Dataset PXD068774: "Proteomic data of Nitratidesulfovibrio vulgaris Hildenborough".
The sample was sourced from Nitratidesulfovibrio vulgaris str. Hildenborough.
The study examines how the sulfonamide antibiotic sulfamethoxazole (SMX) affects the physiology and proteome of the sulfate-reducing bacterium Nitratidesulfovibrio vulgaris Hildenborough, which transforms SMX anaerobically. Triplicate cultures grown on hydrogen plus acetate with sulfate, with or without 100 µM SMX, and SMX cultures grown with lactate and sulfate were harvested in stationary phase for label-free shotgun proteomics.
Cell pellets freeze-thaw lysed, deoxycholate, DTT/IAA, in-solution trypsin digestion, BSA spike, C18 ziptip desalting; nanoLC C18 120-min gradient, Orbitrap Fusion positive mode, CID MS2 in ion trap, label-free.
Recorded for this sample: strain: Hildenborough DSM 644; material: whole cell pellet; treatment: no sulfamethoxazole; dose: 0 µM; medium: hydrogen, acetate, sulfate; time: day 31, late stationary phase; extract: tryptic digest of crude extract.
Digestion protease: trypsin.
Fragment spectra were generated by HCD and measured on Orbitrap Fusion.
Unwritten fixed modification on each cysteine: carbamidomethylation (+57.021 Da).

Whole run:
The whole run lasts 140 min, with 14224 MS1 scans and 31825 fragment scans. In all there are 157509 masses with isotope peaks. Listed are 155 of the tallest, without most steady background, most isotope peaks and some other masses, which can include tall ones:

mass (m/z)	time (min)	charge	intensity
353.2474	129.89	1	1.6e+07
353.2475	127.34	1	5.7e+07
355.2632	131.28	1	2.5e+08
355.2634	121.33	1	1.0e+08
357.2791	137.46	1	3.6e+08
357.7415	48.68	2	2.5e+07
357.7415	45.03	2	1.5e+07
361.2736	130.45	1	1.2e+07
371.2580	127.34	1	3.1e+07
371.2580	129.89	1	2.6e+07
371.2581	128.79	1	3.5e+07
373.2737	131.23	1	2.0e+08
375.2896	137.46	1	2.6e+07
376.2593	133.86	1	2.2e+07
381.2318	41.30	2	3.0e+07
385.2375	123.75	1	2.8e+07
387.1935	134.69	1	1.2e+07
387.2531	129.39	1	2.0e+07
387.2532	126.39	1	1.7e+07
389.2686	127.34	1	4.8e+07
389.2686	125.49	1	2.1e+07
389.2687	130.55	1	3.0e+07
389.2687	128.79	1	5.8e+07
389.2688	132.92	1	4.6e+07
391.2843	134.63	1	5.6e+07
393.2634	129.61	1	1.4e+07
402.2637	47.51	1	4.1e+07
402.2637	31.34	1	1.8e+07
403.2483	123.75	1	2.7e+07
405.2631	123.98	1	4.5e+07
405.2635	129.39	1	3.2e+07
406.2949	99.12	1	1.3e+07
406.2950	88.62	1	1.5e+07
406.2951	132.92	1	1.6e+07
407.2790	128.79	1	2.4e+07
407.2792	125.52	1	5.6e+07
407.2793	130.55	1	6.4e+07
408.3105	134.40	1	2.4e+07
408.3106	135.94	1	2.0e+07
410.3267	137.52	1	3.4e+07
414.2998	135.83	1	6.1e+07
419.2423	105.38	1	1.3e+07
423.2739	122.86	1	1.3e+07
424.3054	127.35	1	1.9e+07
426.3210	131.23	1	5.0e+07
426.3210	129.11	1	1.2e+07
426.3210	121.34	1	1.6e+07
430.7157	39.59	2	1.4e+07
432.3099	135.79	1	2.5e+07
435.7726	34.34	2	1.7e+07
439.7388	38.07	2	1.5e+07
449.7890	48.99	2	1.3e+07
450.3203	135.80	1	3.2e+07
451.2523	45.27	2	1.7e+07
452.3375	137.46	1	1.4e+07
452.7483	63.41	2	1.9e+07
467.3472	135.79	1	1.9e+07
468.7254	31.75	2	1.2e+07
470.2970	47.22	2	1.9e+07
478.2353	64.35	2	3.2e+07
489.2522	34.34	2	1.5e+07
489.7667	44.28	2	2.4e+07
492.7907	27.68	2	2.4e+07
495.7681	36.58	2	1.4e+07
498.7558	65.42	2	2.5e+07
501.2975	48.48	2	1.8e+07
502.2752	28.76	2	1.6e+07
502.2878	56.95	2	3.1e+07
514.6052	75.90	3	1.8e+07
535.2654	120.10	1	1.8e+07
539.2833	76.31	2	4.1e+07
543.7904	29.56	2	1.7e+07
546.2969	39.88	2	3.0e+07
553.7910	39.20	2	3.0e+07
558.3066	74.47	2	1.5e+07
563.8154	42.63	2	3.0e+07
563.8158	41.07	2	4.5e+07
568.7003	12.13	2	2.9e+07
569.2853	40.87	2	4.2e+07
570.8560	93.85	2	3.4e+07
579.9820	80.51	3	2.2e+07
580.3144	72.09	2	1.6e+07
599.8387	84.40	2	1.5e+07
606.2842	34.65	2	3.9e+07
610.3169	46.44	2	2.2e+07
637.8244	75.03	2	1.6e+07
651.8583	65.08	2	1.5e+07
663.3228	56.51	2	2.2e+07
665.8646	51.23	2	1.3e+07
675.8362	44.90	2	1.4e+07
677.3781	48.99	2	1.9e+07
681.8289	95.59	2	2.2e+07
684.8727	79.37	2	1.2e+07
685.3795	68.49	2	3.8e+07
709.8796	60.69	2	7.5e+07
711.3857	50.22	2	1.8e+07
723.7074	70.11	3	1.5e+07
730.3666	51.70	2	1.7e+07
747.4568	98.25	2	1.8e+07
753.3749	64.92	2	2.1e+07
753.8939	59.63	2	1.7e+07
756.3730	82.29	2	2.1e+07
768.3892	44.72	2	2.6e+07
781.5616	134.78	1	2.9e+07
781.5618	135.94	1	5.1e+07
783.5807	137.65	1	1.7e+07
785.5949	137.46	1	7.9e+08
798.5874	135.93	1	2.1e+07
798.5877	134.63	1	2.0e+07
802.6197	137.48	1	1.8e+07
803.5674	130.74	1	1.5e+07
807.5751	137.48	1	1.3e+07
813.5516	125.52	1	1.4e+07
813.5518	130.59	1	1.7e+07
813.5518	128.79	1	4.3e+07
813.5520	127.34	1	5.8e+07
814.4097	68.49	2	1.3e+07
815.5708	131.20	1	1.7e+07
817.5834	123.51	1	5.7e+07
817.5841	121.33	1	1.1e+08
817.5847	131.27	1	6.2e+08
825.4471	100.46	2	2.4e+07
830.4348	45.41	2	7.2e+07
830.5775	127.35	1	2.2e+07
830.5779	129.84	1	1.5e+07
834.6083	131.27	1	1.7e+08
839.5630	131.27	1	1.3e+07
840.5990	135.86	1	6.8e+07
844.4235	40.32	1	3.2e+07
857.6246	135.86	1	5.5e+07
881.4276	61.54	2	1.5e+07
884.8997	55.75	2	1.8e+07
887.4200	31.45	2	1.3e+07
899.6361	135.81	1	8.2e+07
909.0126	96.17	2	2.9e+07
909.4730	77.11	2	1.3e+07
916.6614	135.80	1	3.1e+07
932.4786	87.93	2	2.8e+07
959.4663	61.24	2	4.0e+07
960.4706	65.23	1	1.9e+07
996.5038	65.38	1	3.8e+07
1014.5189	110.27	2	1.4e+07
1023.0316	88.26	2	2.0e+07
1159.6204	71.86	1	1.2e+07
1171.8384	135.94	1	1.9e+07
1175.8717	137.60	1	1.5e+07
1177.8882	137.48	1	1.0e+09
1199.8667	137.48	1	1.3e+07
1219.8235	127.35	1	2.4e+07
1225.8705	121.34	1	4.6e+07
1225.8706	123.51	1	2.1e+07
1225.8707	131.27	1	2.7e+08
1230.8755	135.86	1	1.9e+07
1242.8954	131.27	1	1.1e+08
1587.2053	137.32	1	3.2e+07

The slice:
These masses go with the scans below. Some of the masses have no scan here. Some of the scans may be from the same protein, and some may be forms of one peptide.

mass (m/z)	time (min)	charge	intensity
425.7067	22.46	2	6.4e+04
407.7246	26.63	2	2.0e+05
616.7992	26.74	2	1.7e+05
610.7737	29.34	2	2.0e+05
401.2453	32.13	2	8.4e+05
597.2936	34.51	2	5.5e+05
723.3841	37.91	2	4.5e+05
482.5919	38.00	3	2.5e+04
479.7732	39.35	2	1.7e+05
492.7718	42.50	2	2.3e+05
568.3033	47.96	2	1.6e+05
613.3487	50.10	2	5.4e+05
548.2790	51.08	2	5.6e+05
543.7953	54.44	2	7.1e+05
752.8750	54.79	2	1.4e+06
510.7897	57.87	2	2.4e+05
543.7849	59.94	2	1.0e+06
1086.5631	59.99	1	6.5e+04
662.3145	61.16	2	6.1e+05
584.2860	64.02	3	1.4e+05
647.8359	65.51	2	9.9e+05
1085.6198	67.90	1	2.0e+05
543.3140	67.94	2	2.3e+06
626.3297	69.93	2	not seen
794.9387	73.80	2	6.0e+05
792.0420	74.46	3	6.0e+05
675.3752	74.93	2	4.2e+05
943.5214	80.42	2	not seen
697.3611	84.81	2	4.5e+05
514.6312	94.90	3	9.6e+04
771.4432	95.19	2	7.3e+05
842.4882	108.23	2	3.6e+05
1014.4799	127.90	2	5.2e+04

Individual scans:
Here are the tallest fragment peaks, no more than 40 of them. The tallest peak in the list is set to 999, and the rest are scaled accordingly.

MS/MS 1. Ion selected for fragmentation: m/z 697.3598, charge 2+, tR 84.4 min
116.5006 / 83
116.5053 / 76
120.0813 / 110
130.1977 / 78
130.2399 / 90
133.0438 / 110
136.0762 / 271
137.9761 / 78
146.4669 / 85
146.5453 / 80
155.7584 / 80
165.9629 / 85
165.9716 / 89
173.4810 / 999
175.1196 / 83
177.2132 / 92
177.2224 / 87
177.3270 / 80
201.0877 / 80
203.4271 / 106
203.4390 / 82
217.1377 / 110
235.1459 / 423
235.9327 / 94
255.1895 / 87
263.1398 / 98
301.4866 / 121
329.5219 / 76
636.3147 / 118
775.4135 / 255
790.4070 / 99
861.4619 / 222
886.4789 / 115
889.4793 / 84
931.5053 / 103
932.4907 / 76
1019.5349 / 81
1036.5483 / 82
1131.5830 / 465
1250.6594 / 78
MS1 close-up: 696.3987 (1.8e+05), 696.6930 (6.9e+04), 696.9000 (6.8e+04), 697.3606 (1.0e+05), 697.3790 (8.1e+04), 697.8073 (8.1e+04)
What it could be:
#1 YVAEGVVEGMLAR: probable, 90%
Protein: uroporphyrinogen-III C-methyltransferase (DVU_0734, Q72E45)
Fragment annotation: 136.08 is Imm-Y; 175.12 is y1; 235.15 is a2; 263.14 is b2; 775.41 is y7; 931.51 is y9; 1131.58 is y11

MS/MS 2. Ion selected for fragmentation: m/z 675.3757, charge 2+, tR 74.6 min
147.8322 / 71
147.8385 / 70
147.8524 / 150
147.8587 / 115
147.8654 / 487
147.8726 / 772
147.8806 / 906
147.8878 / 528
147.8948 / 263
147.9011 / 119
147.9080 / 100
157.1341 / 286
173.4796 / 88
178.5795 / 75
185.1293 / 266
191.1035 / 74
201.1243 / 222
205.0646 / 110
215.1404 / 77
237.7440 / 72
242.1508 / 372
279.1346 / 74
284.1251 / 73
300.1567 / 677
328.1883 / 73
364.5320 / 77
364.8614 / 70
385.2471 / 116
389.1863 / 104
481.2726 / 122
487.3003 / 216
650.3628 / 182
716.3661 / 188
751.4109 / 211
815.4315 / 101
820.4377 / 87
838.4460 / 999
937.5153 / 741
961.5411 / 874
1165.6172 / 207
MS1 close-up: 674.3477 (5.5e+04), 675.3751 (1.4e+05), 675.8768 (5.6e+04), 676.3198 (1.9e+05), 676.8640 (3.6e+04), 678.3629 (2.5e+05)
What it could be:
#1 ALDIVSTYGALAR: secure, 99%
Protein: histidine kinase (Dvul_0613, A0A0H3A5N1)
Fragment annotation: 157.13 is a2; 185.13 is b2; 242.15 is internal GAL; 300.16 is b3; 328.19 is internal DIV; 487.30 is y5; 650.36 is y6; 751.41 is y7; 820.44 is y8-H2O; 838.45 is y8; 937.52 is y9; 1165.62 is y11

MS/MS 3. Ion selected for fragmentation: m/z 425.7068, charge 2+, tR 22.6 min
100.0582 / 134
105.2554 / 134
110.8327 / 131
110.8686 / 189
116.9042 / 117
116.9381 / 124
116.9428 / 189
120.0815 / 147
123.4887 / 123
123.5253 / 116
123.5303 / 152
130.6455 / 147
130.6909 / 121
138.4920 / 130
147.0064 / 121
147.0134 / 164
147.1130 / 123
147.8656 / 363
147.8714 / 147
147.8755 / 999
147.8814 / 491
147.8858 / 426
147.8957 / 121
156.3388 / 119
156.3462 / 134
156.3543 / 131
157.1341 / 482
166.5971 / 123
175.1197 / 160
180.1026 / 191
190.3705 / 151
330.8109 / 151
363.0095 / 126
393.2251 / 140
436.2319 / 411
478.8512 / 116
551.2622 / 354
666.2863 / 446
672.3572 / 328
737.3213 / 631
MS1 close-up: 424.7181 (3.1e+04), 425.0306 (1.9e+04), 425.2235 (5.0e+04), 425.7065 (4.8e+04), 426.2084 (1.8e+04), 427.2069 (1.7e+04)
What it could be:
#1 LADDFNR: secure, 99%
Protein: histidine kinase (Dvul_0613, A0A0H3A5N1)
Fragment annotation: 120.08 is Imm-F; 157.13 is a2; 175.12 is y1; 436.23 is y3; 551.26 is y4; 666.29 is y5; 737.32 is y6

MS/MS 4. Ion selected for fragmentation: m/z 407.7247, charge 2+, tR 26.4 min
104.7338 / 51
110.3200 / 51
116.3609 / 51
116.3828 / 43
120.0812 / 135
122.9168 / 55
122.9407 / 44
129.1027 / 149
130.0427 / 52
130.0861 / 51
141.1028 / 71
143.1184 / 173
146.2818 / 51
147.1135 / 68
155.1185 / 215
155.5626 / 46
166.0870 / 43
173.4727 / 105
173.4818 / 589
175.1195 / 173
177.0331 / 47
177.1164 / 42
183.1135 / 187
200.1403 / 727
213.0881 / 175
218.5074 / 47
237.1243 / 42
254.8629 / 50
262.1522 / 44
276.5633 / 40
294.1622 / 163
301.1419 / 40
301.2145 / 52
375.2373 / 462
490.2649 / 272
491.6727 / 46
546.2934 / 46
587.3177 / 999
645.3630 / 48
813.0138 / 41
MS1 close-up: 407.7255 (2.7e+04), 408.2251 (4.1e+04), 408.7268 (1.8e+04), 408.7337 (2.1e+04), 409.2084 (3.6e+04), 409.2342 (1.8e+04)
What it could be:
#1 NLPDISR: secure, 99%
Protein: uroporphyrinogen-III C-methyltransferase (DVU_0734, Q72E45)
Fragment annotation: 175.12 is y1; 200.14 is a2; 213.09 is internal PD; 237.12 is y4-NH3++; 262.15 is y2; 294.16 is y5++; 375.24 is y3; 490.26 is y4; 587.32 is y5

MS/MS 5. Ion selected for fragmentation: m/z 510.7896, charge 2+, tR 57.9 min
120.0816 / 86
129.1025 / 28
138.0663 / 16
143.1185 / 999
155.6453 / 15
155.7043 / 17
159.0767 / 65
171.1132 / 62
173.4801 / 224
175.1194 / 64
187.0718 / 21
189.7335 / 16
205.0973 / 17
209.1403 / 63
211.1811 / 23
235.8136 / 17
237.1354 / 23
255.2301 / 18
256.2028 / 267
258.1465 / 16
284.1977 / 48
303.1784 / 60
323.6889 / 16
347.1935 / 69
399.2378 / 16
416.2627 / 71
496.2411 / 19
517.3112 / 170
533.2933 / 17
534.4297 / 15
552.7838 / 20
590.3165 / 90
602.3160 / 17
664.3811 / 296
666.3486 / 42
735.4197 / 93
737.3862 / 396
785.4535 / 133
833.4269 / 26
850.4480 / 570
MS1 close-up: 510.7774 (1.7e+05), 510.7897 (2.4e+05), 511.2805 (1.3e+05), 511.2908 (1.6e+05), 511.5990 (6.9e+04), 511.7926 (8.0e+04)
What it could be:
#1 GINAFTLGAR at M+1: probable, 90%
Protein: Membrane protein, Bmp family (DVU_1067, Q72D62)
Fragment annotation: 120.08 is Imm-F; 143.12 is a2; 171.11 is b2; 175.12 is y1; 303.18 is y3; 323.69 is y6-H2O++; 399.24 is y4-NH3; 416.26 is y4; 517.31 is y5; 664.38 is y6; 735.42 is y7

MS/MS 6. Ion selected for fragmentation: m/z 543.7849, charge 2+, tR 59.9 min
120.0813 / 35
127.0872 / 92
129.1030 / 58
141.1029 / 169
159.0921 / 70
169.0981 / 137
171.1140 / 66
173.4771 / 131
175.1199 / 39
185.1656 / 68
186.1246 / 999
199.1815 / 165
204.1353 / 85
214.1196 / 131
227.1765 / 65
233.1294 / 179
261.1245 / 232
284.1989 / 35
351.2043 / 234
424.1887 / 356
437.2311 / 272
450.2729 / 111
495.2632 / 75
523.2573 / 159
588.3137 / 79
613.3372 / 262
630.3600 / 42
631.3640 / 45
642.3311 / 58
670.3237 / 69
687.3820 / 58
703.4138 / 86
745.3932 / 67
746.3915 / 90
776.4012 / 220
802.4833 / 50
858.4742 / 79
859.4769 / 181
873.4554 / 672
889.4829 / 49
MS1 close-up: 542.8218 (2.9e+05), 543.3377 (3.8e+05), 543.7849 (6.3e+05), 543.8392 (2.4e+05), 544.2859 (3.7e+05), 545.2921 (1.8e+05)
What it could be:
#1 NVPYYVFGK: secure, 99%
Protein: Alcohol dehydrogenase, iron-containing (DVU_0353, Q72F61)
Fragment annotation: 120.08 is Imm-F; 129.10 is y1-H2O; 186.12 is a2; 204.14 is y2; 214.12 is b2; 233.13 is internal PY-CO; 261.12 is internal PY; 351.20 is y3; 424.19 is internal PYY; 437.23 is y7++; 450.27 is y4; 523.26 is internal VPYY; 613.34 is y5; 670.32 is internal PYYVF; 776.40 is y6; 873.46 is y7

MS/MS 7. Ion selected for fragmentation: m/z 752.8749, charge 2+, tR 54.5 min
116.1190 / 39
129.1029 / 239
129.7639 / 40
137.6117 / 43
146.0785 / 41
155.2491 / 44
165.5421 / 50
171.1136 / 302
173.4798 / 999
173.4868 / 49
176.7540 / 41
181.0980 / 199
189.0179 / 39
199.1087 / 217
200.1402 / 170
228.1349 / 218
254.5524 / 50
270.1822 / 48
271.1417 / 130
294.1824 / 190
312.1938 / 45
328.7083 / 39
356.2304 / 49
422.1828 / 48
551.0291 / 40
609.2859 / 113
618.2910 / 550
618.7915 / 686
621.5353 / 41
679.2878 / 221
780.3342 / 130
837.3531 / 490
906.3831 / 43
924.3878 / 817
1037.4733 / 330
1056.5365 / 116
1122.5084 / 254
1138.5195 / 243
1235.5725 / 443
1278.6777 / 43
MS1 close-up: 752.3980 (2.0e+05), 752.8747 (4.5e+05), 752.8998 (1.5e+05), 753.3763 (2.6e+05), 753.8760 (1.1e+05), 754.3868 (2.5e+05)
What it could be:
#1 IGVPTLSGTGAECSR: secure, 99%
Protein: Alcohol dehydrogenase, iron-containing (DVU_0353, Q72F61)
Fragment annotation: 171.11 is b2; 181.10 is internal PT-H2O; 199.11 is internal PT; 270.18 is b3; 294.18 is internal PTL-H2O; 312.19 is internal PTL; 422.18 is y3; 609.29 is y12-H2O++; 618.29 is y12++; 618.79 is y12++ isotope; 679.29 is y6; 780.33 is y7; 837.35 is y8; 906.38 is y9-H2O; 924.39 is y9; 1037.47 is y10; 1138.52 is y11; 1235.57 is y12

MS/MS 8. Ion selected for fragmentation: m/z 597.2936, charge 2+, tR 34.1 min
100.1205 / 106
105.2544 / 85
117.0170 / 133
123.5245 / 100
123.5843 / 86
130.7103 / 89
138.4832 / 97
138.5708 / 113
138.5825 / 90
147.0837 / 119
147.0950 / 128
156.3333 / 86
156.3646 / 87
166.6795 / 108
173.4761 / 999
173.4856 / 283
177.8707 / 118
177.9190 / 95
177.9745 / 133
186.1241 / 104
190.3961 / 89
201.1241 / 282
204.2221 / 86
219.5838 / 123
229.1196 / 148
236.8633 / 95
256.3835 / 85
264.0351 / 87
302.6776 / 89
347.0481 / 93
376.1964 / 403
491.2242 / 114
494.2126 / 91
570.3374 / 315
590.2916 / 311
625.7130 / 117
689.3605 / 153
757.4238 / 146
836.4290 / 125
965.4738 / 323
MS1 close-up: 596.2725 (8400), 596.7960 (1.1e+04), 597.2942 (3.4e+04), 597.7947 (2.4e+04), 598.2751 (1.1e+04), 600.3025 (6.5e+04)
What it could be:
#1 VEEFVVDGGSR: secure, 99%
Protein: Uncharacterized protein (DVU_0146, Q72FR7)
Fragment annotation: 201.12 is a2; 229.12 is b2; 376.20 is y4; 491.22 is y5; 590.29 is y6; 689.36 is y7; 836.43 is y8; 965.47 is y9

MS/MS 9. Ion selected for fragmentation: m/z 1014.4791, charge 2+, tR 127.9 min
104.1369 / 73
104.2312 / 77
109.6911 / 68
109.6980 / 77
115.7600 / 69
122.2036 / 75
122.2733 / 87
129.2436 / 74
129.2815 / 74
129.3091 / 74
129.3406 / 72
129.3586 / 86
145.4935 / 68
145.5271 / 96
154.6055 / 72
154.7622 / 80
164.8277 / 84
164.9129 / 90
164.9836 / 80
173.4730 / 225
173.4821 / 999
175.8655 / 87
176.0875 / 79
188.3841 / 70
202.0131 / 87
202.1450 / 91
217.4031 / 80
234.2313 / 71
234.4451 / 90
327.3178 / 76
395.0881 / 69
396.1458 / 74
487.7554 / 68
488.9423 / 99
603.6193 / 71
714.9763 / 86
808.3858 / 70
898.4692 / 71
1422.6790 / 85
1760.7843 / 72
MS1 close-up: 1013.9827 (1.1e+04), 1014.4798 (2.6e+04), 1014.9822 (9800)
What it could be: unassigned

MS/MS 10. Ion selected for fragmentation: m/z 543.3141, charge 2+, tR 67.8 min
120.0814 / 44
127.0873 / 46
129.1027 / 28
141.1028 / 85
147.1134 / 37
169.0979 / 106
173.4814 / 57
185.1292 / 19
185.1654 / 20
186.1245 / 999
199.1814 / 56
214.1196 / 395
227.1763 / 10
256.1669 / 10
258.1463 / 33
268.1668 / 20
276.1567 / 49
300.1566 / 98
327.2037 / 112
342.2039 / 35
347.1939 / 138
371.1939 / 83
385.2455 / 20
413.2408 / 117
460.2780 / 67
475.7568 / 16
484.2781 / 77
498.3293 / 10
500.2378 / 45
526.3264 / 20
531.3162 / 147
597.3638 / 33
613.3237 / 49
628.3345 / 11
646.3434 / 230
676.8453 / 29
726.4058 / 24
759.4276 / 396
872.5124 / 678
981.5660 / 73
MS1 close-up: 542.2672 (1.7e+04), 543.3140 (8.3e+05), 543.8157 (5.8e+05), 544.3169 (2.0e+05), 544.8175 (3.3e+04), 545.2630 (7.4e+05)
What it could be:
#1 NVIIDALAEK: secure, 99%
Protein: Alcohol dehydrogenase, iron-containing (DVU_0353, Q72F61)
Fragment annotation: 129.10 is y1-H2O; 147.11 is y1; 185.13 is internal AL; 186.12 is a2; 199.18 is internal II-CO; 214.12 is b2; 227.18 is internal II; 256.17 is internal ALA; 258.15 is y2-H2O; 276.16 is y2; 300.16 is internal IDA; 327.20 is b3; 342.20 is internal IID; 347.19 is y3; 371.19 is internal DALA; 413.24 is internal IIDA; 460.28 is y4; 531.32 is y5; 628.33 is y6-H2O; 646.34 is y6; 759.43 is y7; 872.51 is y8

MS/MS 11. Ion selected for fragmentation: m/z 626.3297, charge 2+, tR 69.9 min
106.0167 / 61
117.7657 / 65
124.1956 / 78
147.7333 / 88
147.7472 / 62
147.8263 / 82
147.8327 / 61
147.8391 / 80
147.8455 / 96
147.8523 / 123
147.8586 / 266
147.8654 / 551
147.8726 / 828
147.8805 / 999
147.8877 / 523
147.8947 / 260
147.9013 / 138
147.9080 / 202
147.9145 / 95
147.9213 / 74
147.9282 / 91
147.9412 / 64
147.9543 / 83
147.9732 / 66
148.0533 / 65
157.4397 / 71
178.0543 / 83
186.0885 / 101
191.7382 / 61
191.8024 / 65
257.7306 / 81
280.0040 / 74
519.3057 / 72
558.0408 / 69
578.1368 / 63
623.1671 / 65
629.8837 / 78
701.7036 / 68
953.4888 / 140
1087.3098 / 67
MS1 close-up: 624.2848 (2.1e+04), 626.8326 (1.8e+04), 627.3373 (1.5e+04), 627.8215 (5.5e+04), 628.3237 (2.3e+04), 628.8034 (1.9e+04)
What it could be:
#1 GQLGMDYAIKR: uncertain, 40%
Protein: Protein DVU_0532 (DVU_0532, P33392), if the peptide is right
Fragment annotation: 186.09 is b2; 953.49 is y8

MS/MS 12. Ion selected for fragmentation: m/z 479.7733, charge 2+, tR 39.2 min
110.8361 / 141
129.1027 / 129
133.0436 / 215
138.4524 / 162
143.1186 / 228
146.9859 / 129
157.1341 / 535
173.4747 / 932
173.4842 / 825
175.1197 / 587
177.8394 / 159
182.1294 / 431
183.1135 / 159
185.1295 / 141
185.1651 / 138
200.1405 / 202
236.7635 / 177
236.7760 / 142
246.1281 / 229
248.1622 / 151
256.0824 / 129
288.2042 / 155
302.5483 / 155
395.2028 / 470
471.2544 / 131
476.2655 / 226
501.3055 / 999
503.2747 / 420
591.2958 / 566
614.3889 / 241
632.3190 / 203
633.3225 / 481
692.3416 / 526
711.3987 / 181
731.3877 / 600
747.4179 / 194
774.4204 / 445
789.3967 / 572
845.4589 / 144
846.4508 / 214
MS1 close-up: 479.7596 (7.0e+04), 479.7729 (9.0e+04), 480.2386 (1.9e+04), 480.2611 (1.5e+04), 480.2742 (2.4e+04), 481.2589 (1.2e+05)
What it could be:
#1 LACIGPVTK: secure, 99%
Protein: uroporphyrinogen-III C-methyltransferase (DVU_0734, Q72E45)
Fragment annotation: 129.10 is y1-H2O; 133.04 is Imm-C(cam); 157.13 is a2; 185.13 is b2; 248.16 is y2; 501.31 is y5; 614.39 is y6; 774.42 is y7; 845.46 is y8

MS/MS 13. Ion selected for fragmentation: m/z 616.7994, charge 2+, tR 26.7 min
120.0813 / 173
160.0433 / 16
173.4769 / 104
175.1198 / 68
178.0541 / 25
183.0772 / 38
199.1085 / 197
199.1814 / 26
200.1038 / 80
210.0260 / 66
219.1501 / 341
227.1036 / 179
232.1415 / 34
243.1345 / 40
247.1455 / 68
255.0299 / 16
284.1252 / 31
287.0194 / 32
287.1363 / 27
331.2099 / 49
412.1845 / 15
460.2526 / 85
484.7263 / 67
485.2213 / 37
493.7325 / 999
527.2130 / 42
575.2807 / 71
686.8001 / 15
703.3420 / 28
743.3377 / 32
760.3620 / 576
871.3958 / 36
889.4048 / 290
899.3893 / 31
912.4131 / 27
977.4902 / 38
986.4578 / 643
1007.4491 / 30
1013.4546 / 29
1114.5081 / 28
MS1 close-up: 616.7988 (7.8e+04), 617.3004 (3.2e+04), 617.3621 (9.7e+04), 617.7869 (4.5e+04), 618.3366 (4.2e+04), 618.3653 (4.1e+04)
What it could be:
#1 FVPEGQDEVGR: secure, 99%
Protein: histidine kinase (Dvul_0613, A0A0H3A5N1)
Fragment annotation: 120.08 is Imm-F; 175.12 is y1; 199.11 is internal PE-CO; 219.15 is a2; 227.10 is internal PE; 232.14 is y2; 247.15 is b2; 284.13 is internal PEG; 331.21 is y3; 412.18 is internal PEGQ; 460.25 is y4; 484.73 is y9-H2O++; 485.22 is y9-NH3++; 493.73 is y9++; 527.21 is internal PEGQD; 575.28 is y5; 703.34 is y6; 743.34 is y7-NH3; 760.36 is y7; 871.40 is y8-H2O; 889.40 is y8; 986.46 is y9

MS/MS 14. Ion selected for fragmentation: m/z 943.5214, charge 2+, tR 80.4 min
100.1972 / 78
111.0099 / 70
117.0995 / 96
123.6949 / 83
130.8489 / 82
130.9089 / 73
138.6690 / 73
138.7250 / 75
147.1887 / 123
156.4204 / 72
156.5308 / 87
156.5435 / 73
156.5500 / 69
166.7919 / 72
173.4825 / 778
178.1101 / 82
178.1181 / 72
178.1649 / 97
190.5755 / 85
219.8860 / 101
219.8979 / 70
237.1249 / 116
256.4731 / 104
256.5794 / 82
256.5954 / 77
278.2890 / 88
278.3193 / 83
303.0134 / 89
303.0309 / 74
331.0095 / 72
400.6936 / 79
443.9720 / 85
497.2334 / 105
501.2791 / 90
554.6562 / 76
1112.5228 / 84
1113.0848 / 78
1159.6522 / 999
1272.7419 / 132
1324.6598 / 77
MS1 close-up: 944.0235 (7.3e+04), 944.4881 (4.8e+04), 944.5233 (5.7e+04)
What it could be:
#1 AGATVDVLPVYVTVPSAAR: uncertain, 60%
Protein: uroporphyrinogen-III C-methyltransferase (DVU_0734, Q72E45), if the peptide is right
Fragment annotation: 497.23 is b6-H2O; 501.28 is y5; 1159.65 is y11; 1272.74 is y12

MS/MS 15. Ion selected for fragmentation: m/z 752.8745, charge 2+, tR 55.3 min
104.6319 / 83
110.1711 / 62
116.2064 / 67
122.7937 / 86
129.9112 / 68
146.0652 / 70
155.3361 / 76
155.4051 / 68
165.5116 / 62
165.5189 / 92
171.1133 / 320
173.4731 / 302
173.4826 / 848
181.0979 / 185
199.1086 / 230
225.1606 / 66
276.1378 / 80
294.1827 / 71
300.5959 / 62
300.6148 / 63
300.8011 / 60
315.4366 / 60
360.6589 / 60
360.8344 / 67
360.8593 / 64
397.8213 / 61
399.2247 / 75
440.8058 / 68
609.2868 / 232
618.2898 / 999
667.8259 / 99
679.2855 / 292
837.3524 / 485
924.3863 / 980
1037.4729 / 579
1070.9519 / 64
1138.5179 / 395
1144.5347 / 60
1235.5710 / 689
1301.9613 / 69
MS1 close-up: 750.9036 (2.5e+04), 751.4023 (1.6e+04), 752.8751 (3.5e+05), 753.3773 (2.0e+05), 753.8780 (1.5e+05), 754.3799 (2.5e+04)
Same precursor as scan 7. Recurring here: scan 7's b2, y6, y8, y9, y10, y11, y12 and y12++.
What it could be:
#1 IGVPTLSGTGAECSR: secure, 99%
Protein: Alcohol dehydrogenase, iron-containing (DVU_0353, Q72F61)
Fragment annotation: 171.11 is b2; 181.10 is internal PT-H2O; 199.11 is internal PT; 399.22 is internal PTLS; 609.29 is y12-H2O++; 618.29 is y12++; 667.83 is y13++; 679.29 is y6; 837.35 is y8; 924.39 is y9; 1037.47 is y10; 1138.52 is y11; 1235.57 is y12

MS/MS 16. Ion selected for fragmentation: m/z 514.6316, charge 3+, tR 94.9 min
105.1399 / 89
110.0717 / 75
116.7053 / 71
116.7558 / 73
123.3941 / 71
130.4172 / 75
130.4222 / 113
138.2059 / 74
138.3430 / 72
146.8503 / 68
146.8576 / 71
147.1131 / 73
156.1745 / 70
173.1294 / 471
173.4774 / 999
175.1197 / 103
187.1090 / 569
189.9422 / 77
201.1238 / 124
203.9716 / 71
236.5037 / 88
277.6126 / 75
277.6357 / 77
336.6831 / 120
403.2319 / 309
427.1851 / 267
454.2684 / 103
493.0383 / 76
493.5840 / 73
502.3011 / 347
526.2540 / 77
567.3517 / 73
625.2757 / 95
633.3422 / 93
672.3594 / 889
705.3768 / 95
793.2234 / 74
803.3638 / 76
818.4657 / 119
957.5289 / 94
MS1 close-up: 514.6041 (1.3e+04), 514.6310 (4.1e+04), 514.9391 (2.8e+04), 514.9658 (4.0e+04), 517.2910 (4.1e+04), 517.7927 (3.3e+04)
What it could be:
#1 SLVATIATLPEEAVK: probable, 90%
Protein: uroporphyrinogen-III C-methyltransferase (DVU_0734, Q72E45)
Fragment annotation: 147.11 is y1; 173.13 is a2; 201.12 is b2; 336.68 is y6++; 427.19 is internal PEEA; 454.27 is b5-H2O; 526.25 is internal PEEAV; 567.35 is b6-H2O; 672.36 is y6; 957.53 is y9

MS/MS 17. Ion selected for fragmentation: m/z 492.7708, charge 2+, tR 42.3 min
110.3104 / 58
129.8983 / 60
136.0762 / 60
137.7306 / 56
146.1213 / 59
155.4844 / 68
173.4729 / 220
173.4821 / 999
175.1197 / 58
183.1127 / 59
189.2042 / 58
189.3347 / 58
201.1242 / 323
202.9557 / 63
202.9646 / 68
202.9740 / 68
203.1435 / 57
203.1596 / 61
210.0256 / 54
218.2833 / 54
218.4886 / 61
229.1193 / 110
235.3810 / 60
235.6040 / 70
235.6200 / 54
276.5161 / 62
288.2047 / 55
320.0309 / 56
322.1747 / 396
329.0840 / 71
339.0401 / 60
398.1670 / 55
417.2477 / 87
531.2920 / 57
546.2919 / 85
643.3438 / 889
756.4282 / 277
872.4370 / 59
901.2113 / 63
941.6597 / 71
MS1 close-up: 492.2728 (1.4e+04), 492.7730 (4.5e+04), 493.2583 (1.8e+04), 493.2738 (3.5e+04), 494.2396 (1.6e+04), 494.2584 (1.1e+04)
What it could be:
#1 EVLPEELR: secure, 99%
Protein: uroporphyrinogen-III C-methyltransferase (DVU_0734, Q72E45)
Fragment annotation: 175.12 is y1; 201.12 is a2; 229.12 is b2; 288.20 is y2; 322.17 is y5++; 417.25 is y3; 546.29 is y4; 643.34 is y5; 756.43 is y6

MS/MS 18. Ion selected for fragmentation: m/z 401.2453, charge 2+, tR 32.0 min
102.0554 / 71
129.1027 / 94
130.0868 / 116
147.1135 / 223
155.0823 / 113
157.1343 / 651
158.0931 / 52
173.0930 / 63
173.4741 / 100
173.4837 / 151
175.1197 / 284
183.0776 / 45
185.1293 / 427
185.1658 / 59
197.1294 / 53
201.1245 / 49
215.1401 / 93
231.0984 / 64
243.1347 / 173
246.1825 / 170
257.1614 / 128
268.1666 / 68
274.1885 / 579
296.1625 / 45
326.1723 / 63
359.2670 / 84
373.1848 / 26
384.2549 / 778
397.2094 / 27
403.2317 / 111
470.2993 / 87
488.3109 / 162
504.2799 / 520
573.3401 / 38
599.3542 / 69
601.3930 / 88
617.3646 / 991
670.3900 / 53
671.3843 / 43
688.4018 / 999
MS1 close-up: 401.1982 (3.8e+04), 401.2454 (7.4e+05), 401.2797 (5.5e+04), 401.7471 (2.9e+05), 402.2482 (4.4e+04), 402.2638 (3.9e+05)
What it could be:
#1 IALTEVR: secure, 99%
Protein: Protein DVU_0532 (DVU_0532, P33392)
Fragment annotation: 102.06 is Imm-E; 157.13 is a2; 158.09 is y1-NH3; 175.12 is y1; 185.13 is b2; 197.13 is internal LT-H2O; 215.14 is internal LT; 231.10 is internal TE; 257.16 is y2-NH3; 274.19 is y2; 403.23 is y3; 504.28 is y4; 599.35 is y5-H2O; 617.36 is y5; 670.39 is y6-H2O; 688.40 is y6

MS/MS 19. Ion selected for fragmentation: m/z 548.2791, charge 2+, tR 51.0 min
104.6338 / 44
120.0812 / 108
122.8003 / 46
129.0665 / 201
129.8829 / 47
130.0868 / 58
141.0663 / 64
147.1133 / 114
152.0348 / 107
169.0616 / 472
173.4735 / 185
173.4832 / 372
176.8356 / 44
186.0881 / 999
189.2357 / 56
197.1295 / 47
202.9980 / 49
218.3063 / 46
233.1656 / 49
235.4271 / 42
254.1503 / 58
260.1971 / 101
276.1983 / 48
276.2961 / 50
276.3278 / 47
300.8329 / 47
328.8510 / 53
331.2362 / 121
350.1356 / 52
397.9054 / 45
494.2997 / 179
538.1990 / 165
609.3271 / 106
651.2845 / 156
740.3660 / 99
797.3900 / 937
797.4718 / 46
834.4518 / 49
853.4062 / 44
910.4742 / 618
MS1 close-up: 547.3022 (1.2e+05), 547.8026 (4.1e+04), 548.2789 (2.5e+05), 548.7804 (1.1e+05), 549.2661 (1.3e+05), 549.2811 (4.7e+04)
What it could be:
#1 GQLGMDYAIK: secure, 99%
Protein: Protein DVU_0532 (DVU_0532, P33392)
Fragment annotation: 130.09 is y1-NH3; 147.11 is y1; 169.06 is b2-NH3; 186.09 is b2; 260.20 is y2; 331.24 is y3; 350.14 is internal DYA; 494.30 is y4; 609.33 is y5; 740.37 is y6; 797.39 is y7; 910.47 is y8

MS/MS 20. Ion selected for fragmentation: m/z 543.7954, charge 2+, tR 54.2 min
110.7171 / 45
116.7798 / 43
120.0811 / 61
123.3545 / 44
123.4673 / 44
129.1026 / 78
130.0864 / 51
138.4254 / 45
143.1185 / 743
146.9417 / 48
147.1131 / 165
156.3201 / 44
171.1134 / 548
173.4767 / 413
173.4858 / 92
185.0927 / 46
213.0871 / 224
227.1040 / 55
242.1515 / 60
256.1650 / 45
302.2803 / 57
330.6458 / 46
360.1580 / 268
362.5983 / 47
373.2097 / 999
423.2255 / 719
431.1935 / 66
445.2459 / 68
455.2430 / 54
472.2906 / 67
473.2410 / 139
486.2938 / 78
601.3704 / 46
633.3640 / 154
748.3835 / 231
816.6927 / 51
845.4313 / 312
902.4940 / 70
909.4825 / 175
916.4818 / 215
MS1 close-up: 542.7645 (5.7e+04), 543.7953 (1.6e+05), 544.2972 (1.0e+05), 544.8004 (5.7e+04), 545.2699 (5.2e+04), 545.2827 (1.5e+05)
What it could be:
#1 GIAPDFIPEK: secure, 99%
Protein: uroporphyrinogen-III C-methyltransferase (DVU_0734, Q72E45)
Fragment annotation: 120.08 is Imm-F; 129.10 is y1-H2O; 130.09 is y1-NH3; 143.12 is a2; 147.11 is y1; 171.11 is b2; 185.09 is internal PD-CO; 213.09 is internal PD; 227.10 is internal PE; 242.15 is b3; 360.16 is internal PDF; 373.21 is y3; 423.23 is y7++; 431.19 is internal APDF; 473.24 is internal PDFI; 486.29 is y4; 633.36 is y5; 748.38 is y6; 916.48 is y8

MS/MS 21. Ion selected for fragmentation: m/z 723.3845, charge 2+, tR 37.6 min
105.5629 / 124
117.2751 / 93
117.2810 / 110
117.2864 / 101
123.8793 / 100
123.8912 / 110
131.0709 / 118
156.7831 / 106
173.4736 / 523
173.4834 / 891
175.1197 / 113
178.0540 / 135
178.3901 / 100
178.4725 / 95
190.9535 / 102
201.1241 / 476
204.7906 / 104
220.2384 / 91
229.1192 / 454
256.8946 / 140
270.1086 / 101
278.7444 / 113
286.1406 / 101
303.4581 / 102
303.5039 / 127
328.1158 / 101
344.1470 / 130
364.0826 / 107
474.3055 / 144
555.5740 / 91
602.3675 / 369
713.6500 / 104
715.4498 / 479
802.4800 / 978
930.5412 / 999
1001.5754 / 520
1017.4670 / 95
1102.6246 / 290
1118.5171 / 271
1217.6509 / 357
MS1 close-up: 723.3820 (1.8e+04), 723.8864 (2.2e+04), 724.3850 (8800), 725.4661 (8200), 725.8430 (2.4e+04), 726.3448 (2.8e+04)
What it could be:
#1 VEDTAQSIQTVVR: secure, 99%
Protein: histidine kinase (Dvul_0613, A0A0H3A5N1)
Fragment annotation: 175.12 is y1; 201.12 is a2; 229.12 is b2; 344.15 is b3; 474.31 is y4; 602.37 is y5; 715.45 is y6; 802.48 is y7; 930.54 is y8; 1001.58 is y9; 1102.62 is y10; 1217.65 is y11

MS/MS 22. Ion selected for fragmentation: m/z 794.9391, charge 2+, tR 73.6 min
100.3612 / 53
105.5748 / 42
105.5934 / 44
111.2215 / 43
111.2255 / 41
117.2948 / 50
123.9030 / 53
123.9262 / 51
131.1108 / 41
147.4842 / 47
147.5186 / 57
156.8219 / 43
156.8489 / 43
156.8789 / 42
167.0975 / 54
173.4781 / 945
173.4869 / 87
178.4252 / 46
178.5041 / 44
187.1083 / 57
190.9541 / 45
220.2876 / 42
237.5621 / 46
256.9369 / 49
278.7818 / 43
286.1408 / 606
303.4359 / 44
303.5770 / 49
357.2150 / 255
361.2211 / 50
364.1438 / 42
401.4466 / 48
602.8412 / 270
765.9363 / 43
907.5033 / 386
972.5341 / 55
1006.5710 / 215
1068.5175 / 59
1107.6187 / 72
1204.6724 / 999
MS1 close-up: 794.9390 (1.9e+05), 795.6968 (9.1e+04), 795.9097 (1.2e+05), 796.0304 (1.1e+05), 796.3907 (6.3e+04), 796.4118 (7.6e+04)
What it could be:
#1 LGDVPTVGNYVISVR: probable, 90%
Protein: Uncharacterized protein (DVU_0146, Q72FR7)
Fragment annotation: 187.11 is internal SV; 286.14 is b3; 361.22 is y3; 602.84 is y11++; 907.50 is y8; 1006.57 is y9; 1107.62 is y10; 1204.67 is y11

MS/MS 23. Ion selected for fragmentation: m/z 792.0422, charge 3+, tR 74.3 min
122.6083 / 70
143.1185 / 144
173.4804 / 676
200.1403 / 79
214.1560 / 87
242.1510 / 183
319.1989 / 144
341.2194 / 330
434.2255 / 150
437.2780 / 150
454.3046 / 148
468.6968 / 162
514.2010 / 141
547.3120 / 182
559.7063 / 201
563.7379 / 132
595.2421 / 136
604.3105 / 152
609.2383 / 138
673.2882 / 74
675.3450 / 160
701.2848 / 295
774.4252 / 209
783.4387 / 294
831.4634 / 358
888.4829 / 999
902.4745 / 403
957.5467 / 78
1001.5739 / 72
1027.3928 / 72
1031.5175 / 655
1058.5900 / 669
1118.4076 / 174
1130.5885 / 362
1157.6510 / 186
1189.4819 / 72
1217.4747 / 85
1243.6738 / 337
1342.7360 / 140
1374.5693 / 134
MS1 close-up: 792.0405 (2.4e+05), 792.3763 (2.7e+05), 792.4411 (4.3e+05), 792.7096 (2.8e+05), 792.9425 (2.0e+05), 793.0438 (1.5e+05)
What it could be:
#1 ADDDRQPCCVVGIGGGAVLDTAK: secure, 99%
Protein: Alcohol dehydrogenase, iron-containing (DVU_0353, Q72F61)
Fragment annotation: 200.14 is y2-H2O; 319.20 is y3; 434.23 is y4; 547.31 is y5; 559.71 is b9++; 609.24 is b10++; 673.29 is internal PCCVVG; 701.28 is b6; 831.46 is y9; 888.48 is y10; 1001.57 is y11; 1058.59 is y12; 1118.41 is b9; 1157.65 is y13; 1189.48 is a10; 1217.47 is b10
Probably co-isolated: QLVLVEGAVASVQDR/2 at m/z 792.44, with 242.15 is b2; 341.22 is b3; 454.30 is b4; 604.31 is y5; 675.35 is y6; 902.47 is y9; 1031.52 is y10; 1130.59 is y11; 1243.67 is y12; 1342.74 is y13

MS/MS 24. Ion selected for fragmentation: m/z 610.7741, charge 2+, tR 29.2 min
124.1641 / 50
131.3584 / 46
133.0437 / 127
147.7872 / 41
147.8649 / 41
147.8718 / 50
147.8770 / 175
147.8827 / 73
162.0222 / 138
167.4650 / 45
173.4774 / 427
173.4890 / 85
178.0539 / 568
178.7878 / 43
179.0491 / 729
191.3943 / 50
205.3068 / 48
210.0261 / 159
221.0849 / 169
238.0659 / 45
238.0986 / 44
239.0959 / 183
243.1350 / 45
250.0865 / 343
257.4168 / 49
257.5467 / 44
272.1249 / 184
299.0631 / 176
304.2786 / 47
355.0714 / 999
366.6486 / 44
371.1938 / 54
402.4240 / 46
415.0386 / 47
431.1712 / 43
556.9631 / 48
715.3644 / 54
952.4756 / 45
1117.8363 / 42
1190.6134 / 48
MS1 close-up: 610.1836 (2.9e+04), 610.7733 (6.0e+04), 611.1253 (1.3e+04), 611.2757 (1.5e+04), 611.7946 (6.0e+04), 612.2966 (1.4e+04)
What it could be:
#1 VGDVVCAQAAAC: probable, 85%
Protein: Uncharacterized protein (DVU_0146, Q72FR7)
Fragment annotation: 133.04 is Imm-C(cam); 179.05 is y1; 250.09 is y2; 272.12 is b3; 371.19 is b4; 431.17 is internal CAQA

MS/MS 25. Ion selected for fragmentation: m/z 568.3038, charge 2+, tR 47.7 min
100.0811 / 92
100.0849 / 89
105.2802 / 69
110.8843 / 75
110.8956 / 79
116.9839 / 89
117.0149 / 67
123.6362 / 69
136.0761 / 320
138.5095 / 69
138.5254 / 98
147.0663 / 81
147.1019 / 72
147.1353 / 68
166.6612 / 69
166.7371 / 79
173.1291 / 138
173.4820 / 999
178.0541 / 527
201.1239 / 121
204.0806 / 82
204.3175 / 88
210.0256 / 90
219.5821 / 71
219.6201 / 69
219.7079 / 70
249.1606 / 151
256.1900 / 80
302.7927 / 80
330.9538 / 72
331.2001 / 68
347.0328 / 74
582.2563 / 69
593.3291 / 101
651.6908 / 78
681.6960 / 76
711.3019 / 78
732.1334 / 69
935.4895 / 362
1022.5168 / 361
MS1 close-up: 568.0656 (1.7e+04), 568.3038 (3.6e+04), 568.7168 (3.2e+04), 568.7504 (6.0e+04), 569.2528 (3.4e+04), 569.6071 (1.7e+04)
What it could be:
#1 ISGGEVFIDAK: probable, 90%
Protein: Uncharacterized protein (DVU_1071, Q72D58)
Fragment annotation: 173.13 is a2; 201.12 is b2; 593.33 is y5; 935.49 is y9; 1022.52 is y10

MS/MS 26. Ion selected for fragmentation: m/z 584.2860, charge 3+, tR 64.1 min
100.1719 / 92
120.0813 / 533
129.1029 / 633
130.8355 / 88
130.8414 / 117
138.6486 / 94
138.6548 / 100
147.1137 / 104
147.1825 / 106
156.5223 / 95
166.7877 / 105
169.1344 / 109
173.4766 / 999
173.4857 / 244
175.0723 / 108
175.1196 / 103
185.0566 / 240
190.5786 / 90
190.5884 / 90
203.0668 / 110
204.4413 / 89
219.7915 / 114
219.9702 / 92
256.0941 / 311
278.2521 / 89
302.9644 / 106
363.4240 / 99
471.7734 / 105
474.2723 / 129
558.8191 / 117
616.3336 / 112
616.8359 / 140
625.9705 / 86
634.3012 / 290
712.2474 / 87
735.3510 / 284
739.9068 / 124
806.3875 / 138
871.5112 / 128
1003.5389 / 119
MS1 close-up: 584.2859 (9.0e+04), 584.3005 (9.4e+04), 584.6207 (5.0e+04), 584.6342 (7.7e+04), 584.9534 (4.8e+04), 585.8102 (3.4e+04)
What it could be:
#1 LKPTGDGFEATCEIGR: probable, 90%
Protein: Uncharacterized protein (DVU_0146, Q72FR7)
Fragment annotation: 120.08 is Imm-F; 175.12 is y1; 474.27 is y4; 634.30 is y5; 735.35 is y6; 806.39 is y7

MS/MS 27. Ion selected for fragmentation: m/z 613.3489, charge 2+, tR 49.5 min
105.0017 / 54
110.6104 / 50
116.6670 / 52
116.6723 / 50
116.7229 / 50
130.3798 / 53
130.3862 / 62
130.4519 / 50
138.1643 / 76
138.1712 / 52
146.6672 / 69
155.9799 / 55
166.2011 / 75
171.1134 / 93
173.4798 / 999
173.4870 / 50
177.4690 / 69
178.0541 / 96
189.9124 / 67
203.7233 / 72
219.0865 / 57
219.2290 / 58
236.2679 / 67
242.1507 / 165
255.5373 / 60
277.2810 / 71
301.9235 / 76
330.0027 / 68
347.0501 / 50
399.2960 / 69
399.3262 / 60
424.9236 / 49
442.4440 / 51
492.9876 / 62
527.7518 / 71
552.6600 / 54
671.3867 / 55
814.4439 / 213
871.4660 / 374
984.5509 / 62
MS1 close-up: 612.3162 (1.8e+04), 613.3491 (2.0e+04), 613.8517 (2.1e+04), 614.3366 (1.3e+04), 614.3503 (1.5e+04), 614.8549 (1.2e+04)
What it could be:
#1 VAAIGPATADALR: probable, 90%
Protein: uroporphyrinogen-III C-methyltransferase (DVU_0734, Q72E45)
Fragment annotation: 171.11 is b2; 242.15 is b3; 814.44 is y8; 871.47 is y9; 984.55 is y10

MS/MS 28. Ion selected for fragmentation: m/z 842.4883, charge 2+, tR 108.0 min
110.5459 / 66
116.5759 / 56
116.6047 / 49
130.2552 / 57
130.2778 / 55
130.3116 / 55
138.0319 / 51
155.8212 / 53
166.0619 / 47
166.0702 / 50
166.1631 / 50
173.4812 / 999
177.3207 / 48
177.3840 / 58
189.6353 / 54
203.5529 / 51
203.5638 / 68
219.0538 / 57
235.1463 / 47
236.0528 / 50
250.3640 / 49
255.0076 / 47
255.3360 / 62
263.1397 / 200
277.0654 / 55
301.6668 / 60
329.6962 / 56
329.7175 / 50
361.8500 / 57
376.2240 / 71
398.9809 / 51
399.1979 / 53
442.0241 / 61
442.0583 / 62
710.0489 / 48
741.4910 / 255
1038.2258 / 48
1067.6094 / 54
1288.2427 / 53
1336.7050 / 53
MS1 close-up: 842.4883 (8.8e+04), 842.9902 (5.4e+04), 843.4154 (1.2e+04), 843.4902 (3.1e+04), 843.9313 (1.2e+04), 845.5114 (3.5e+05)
What it could be:
#1 VYLIGAGPGDPGLLTLK: probable, 90%
Protein: uroporphyrinogen-III C-methyltransferase (DVU_0734, Q72E45)
Fragment annotation: 235.15 is a2; 263.14 is b2; 376.22 is b3; 741.49 is y7; 1067.61 is y11

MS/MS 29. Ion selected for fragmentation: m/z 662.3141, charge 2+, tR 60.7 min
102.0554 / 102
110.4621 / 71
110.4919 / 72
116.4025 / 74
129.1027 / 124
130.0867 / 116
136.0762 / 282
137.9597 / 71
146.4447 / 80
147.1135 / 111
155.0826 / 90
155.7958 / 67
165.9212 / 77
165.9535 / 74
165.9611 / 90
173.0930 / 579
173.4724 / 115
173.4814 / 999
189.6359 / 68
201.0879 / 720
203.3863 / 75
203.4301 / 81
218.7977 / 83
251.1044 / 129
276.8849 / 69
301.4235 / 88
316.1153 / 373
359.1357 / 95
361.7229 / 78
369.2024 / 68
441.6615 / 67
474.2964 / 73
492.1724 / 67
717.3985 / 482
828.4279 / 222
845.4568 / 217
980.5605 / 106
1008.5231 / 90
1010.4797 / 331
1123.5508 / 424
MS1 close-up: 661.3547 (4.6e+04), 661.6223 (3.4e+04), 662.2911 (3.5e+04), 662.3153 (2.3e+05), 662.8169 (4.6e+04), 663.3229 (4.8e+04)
What it could be:
#1 AEDYQGWDLVK: secure, 99%
Protein: Alcohol dehydrogenase, iron-containing (DVU_0353, Q72F61)
Fragment annotation: 102.06 is Imm-E; 129.10 is y1-H2O; 130.09 is y1-NH3; 136.08 is Imm-Y; 147.11 is y1; 173.09 is a2; 201.09 is b2; 316.12 is b3; 359.14 is internal GWD; 474.30 is y4; 717.40 is y6; 828.43 is y7-NH3; 845.46 is y7; 1008.52 is y8; 1123.55 is y9

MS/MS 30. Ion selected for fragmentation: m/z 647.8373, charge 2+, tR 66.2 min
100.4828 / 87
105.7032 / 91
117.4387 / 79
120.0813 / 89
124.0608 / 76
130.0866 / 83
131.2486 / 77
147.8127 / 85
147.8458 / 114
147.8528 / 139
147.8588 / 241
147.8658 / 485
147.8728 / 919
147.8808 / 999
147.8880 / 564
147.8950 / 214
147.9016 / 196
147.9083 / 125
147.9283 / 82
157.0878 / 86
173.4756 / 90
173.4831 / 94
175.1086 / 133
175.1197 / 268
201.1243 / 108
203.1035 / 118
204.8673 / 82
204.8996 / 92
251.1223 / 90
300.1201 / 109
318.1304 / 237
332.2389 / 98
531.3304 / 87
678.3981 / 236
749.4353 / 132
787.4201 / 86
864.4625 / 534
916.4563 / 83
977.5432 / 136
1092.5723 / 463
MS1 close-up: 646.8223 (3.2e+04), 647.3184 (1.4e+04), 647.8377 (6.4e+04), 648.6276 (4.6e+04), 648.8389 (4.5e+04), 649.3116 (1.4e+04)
What it could be:
#1 TTDIDAFTAAIR: secure, 99%
Protein: Alcohol dehydrogenase, iron-containing (DVU_0353, Q72F61)
Fragment annotation: 120.08 is Imm-F; 175.11 is a2; 175.12 is y1; 203.10 is b2; 300.12 is b3-H2O; 318.13 is b3; 531.33 is y5; 678.40 is y6; 749.44 is y7; 864.46 is y8; 977.54 is y9; 1092.57 is y10

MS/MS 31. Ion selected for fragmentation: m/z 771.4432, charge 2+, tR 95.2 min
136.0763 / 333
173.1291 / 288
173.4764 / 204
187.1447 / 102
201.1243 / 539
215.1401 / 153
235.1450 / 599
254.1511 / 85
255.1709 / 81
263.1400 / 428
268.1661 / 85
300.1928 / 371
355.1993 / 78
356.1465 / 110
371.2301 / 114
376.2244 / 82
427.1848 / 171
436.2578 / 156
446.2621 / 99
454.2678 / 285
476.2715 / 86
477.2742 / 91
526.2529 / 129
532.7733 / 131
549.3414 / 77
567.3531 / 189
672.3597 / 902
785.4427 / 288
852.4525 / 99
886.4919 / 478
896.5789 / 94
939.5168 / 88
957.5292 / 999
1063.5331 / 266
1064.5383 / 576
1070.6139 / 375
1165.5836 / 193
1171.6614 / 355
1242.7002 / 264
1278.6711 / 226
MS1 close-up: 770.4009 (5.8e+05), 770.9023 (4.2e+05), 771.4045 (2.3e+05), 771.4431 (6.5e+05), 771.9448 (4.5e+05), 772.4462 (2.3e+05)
The same neutral mass as scan 16, in a different charge state and at about the same time. The peaks in common include that scan's b2, y6 and y9.
What it could be:
#1 SLVATIATLPEEAVK: secure, 99%
Protein: uroporphyrinogen-III C-methyltransferase (DVU_0734, Q72E45)
Fragment annotation: 173.13 is a2; 187.14 is internal TI-CO; 201.12 is b2; 215.14 is internal TI; 300.19 is b3; 356.15 is internal PEE; 371.23 is b4; 427.18 is internal PEEA; 446.26 is y4; 454.27 is b5-H2O; 526.25 is internal PEEAV; 567.35 is b6-H2O; 672.36 is y6; 785.44 is y7; 886.49 is y8; 939.52 is y9-H2O; 957.53 is y9; 1070.61 is y10; 1171.66 is y11; 1242.70 is y12
Probably co-isolated: YVLTPDIFDSLEK/2 at m/z 770.40, with 263.14 is b2; 376.22 is b3; 476.27 is y4; 477.27 is b4; 1063.53 is y9; 1064.54 is b9

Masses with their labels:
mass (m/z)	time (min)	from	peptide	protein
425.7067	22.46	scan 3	LADDFNR	histidine kinase (A0A0H3A5N1)
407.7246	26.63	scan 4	NLPDISR	uroporphyrinogen-III C-methyltransferase (Q72E45)
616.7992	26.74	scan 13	FVPEGQDEVGR	histidine kinase (A0A0H3A5N1)
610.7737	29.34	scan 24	VGDVVCAQAAAC	Uncharacterized protein (Q72FR7)
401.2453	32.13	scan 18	IALTEVR	DVU_0532
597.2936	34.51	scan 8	VEEFVVDGGSR	Uncharacterized protein (Q72FR7)
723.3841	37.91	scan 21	VEDTAQSIQTVVR	histidine kinase (A0A0H3A5N1)
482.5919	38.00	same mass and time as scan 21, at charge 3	VEDTAQSIQTVVR	histidine kinase (A0A0H3A5N1)
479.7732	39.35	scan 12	LACIGPVTK	uroporphyrinogen-III C-methyltransferase (Q72E45)
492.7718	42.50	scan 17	EVLPEELR	uroporphyrinogen-III C-methyltransferase (Q72E45)
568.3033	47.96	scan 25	ISGGEVFIDAK	Uncharacterized protein (Q72D58)
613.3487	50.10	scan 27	VAAIGPATADALR	uroporphyrinogen-III C-methyltransferase (Q72E45)
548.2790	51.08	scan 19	GQLGMDYAIK	DVU_0532
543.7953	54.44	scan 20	GIAPDFIPEK	uroporphyrinogen-III C-methyltransferase (Q72E45)
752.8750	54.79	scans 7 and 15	IGVPTLSGTGAECSR	Alcohol dehydrogenase, iron-containing (Q72F61)
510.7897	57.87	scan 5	GINAFTLGAR at M+1	Membrane protein, Bmp family (Q72D62)
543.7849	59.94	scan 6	NVPYYVFGK	Alcohol dehydrogenase, iron-containing (Q72F61)
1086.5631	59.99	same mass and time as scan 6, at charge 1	NVPYYVFGK	Alcohol dehydrogenase, iron-containing (Q72F61)
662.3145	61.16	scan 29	AEDYQGWDLVK	Alcohol dehydrogenase, iron-containing (Q72F61)
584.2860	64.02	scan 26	LKPTGDGFEATCEIGR	Uncharacterized protein (Q72FR7)
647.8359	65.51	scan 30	TTDIDAFTAAIR	Alcohol dehydrogenase, iron-containing (Q72F61)
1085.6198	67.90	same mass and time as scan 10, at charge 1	NVIIDALAEK	Alcohol dehydrogenase, iron-containing (Q72F61)
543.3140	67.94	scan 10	NVIIDALAEK	Alcohol dehydrogenase, iron-containing (Q72F61)
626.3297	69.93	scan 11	GQLGMDYAIKR (only a guess)	DVU_0532, if the peptide is right
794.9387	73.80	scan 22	LGDVPTVGNYVISVR	Uncharacterized protein (Q72FR7)
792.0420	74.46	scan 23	ADDDRQPCCVVGIGGGAVLDTAK	Alcohol dehydrogenase, iron-containing (Q72F61)
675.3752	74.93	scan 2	ALDIVSTYGALAR	histidine kinase (A0A0H3A5N1)
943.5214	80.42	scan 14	AGATVDVLPVYVTVPSAAR (uncertain)	uroporphyrinogen-III C-methyltransferase (Q72E45), if the peptide is right
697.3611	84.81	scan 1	YVAEGVVEGMLAR	uroporphyrinogen-III C-methyltransferase (Q72E45)
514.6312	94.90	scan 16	SLVATIATLPEEAVK	uroporphyrinogen-III C-methyltransferase (Q72E45)
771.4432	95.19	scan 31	SLVATIATLPEEAVK	uroporphyrinogen-III C-methyltransferase (Q72E45)
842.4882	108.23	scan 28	VYLIGAGPGDPGLLTLK	uroporphyrinogen-III C-methyltransferase (Q72E45)
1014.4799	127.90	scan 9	unknown	-

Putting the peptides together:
- Scans 1, 4, 12, 16, 17, 20, 27, 28 and 31: 8 peptides of uroporphyrinogen-III C-methyltransferase (DVU_0734, Q72E45). These scans cover residues 3-19, 174-180, 206-220, 337-349, 352-374, 391-398 and 462-470 of its 503 residues. Scan 14 may belong here too.
- Scans 2, 3, 13 and 21: 4 peptides of histidine kinase (Dvul_0613, A0A0H3A5N1). These scans cover residues 44-56, 74-86 and 352-369 of its 541 residues.
- Scans 6, 7, 10, 15, 23, 29 and 30: 6 peptides of Alcohol dehydrogenase, iron-containing (DVU_0353, Q72F61). These scans cover residues 7-15, 71-105, 117-127, 134-148 and 209-218 of its 357 residues.
- Scans 8, 22, 24 and 26: 4 peptides of Uncharacterized protein (DVU_0146, Q72FR7). These scans cover residues 66-76, 104-118, 198-213 and 258-269 of its 269 residues.
- Scans 18 and 19: 2 peptides of Protein DVU_0532 (DVU_0532, P33392). These scans cover residues 134-140 and 205-214 of its 226 residues. Scan 11 may belong here too.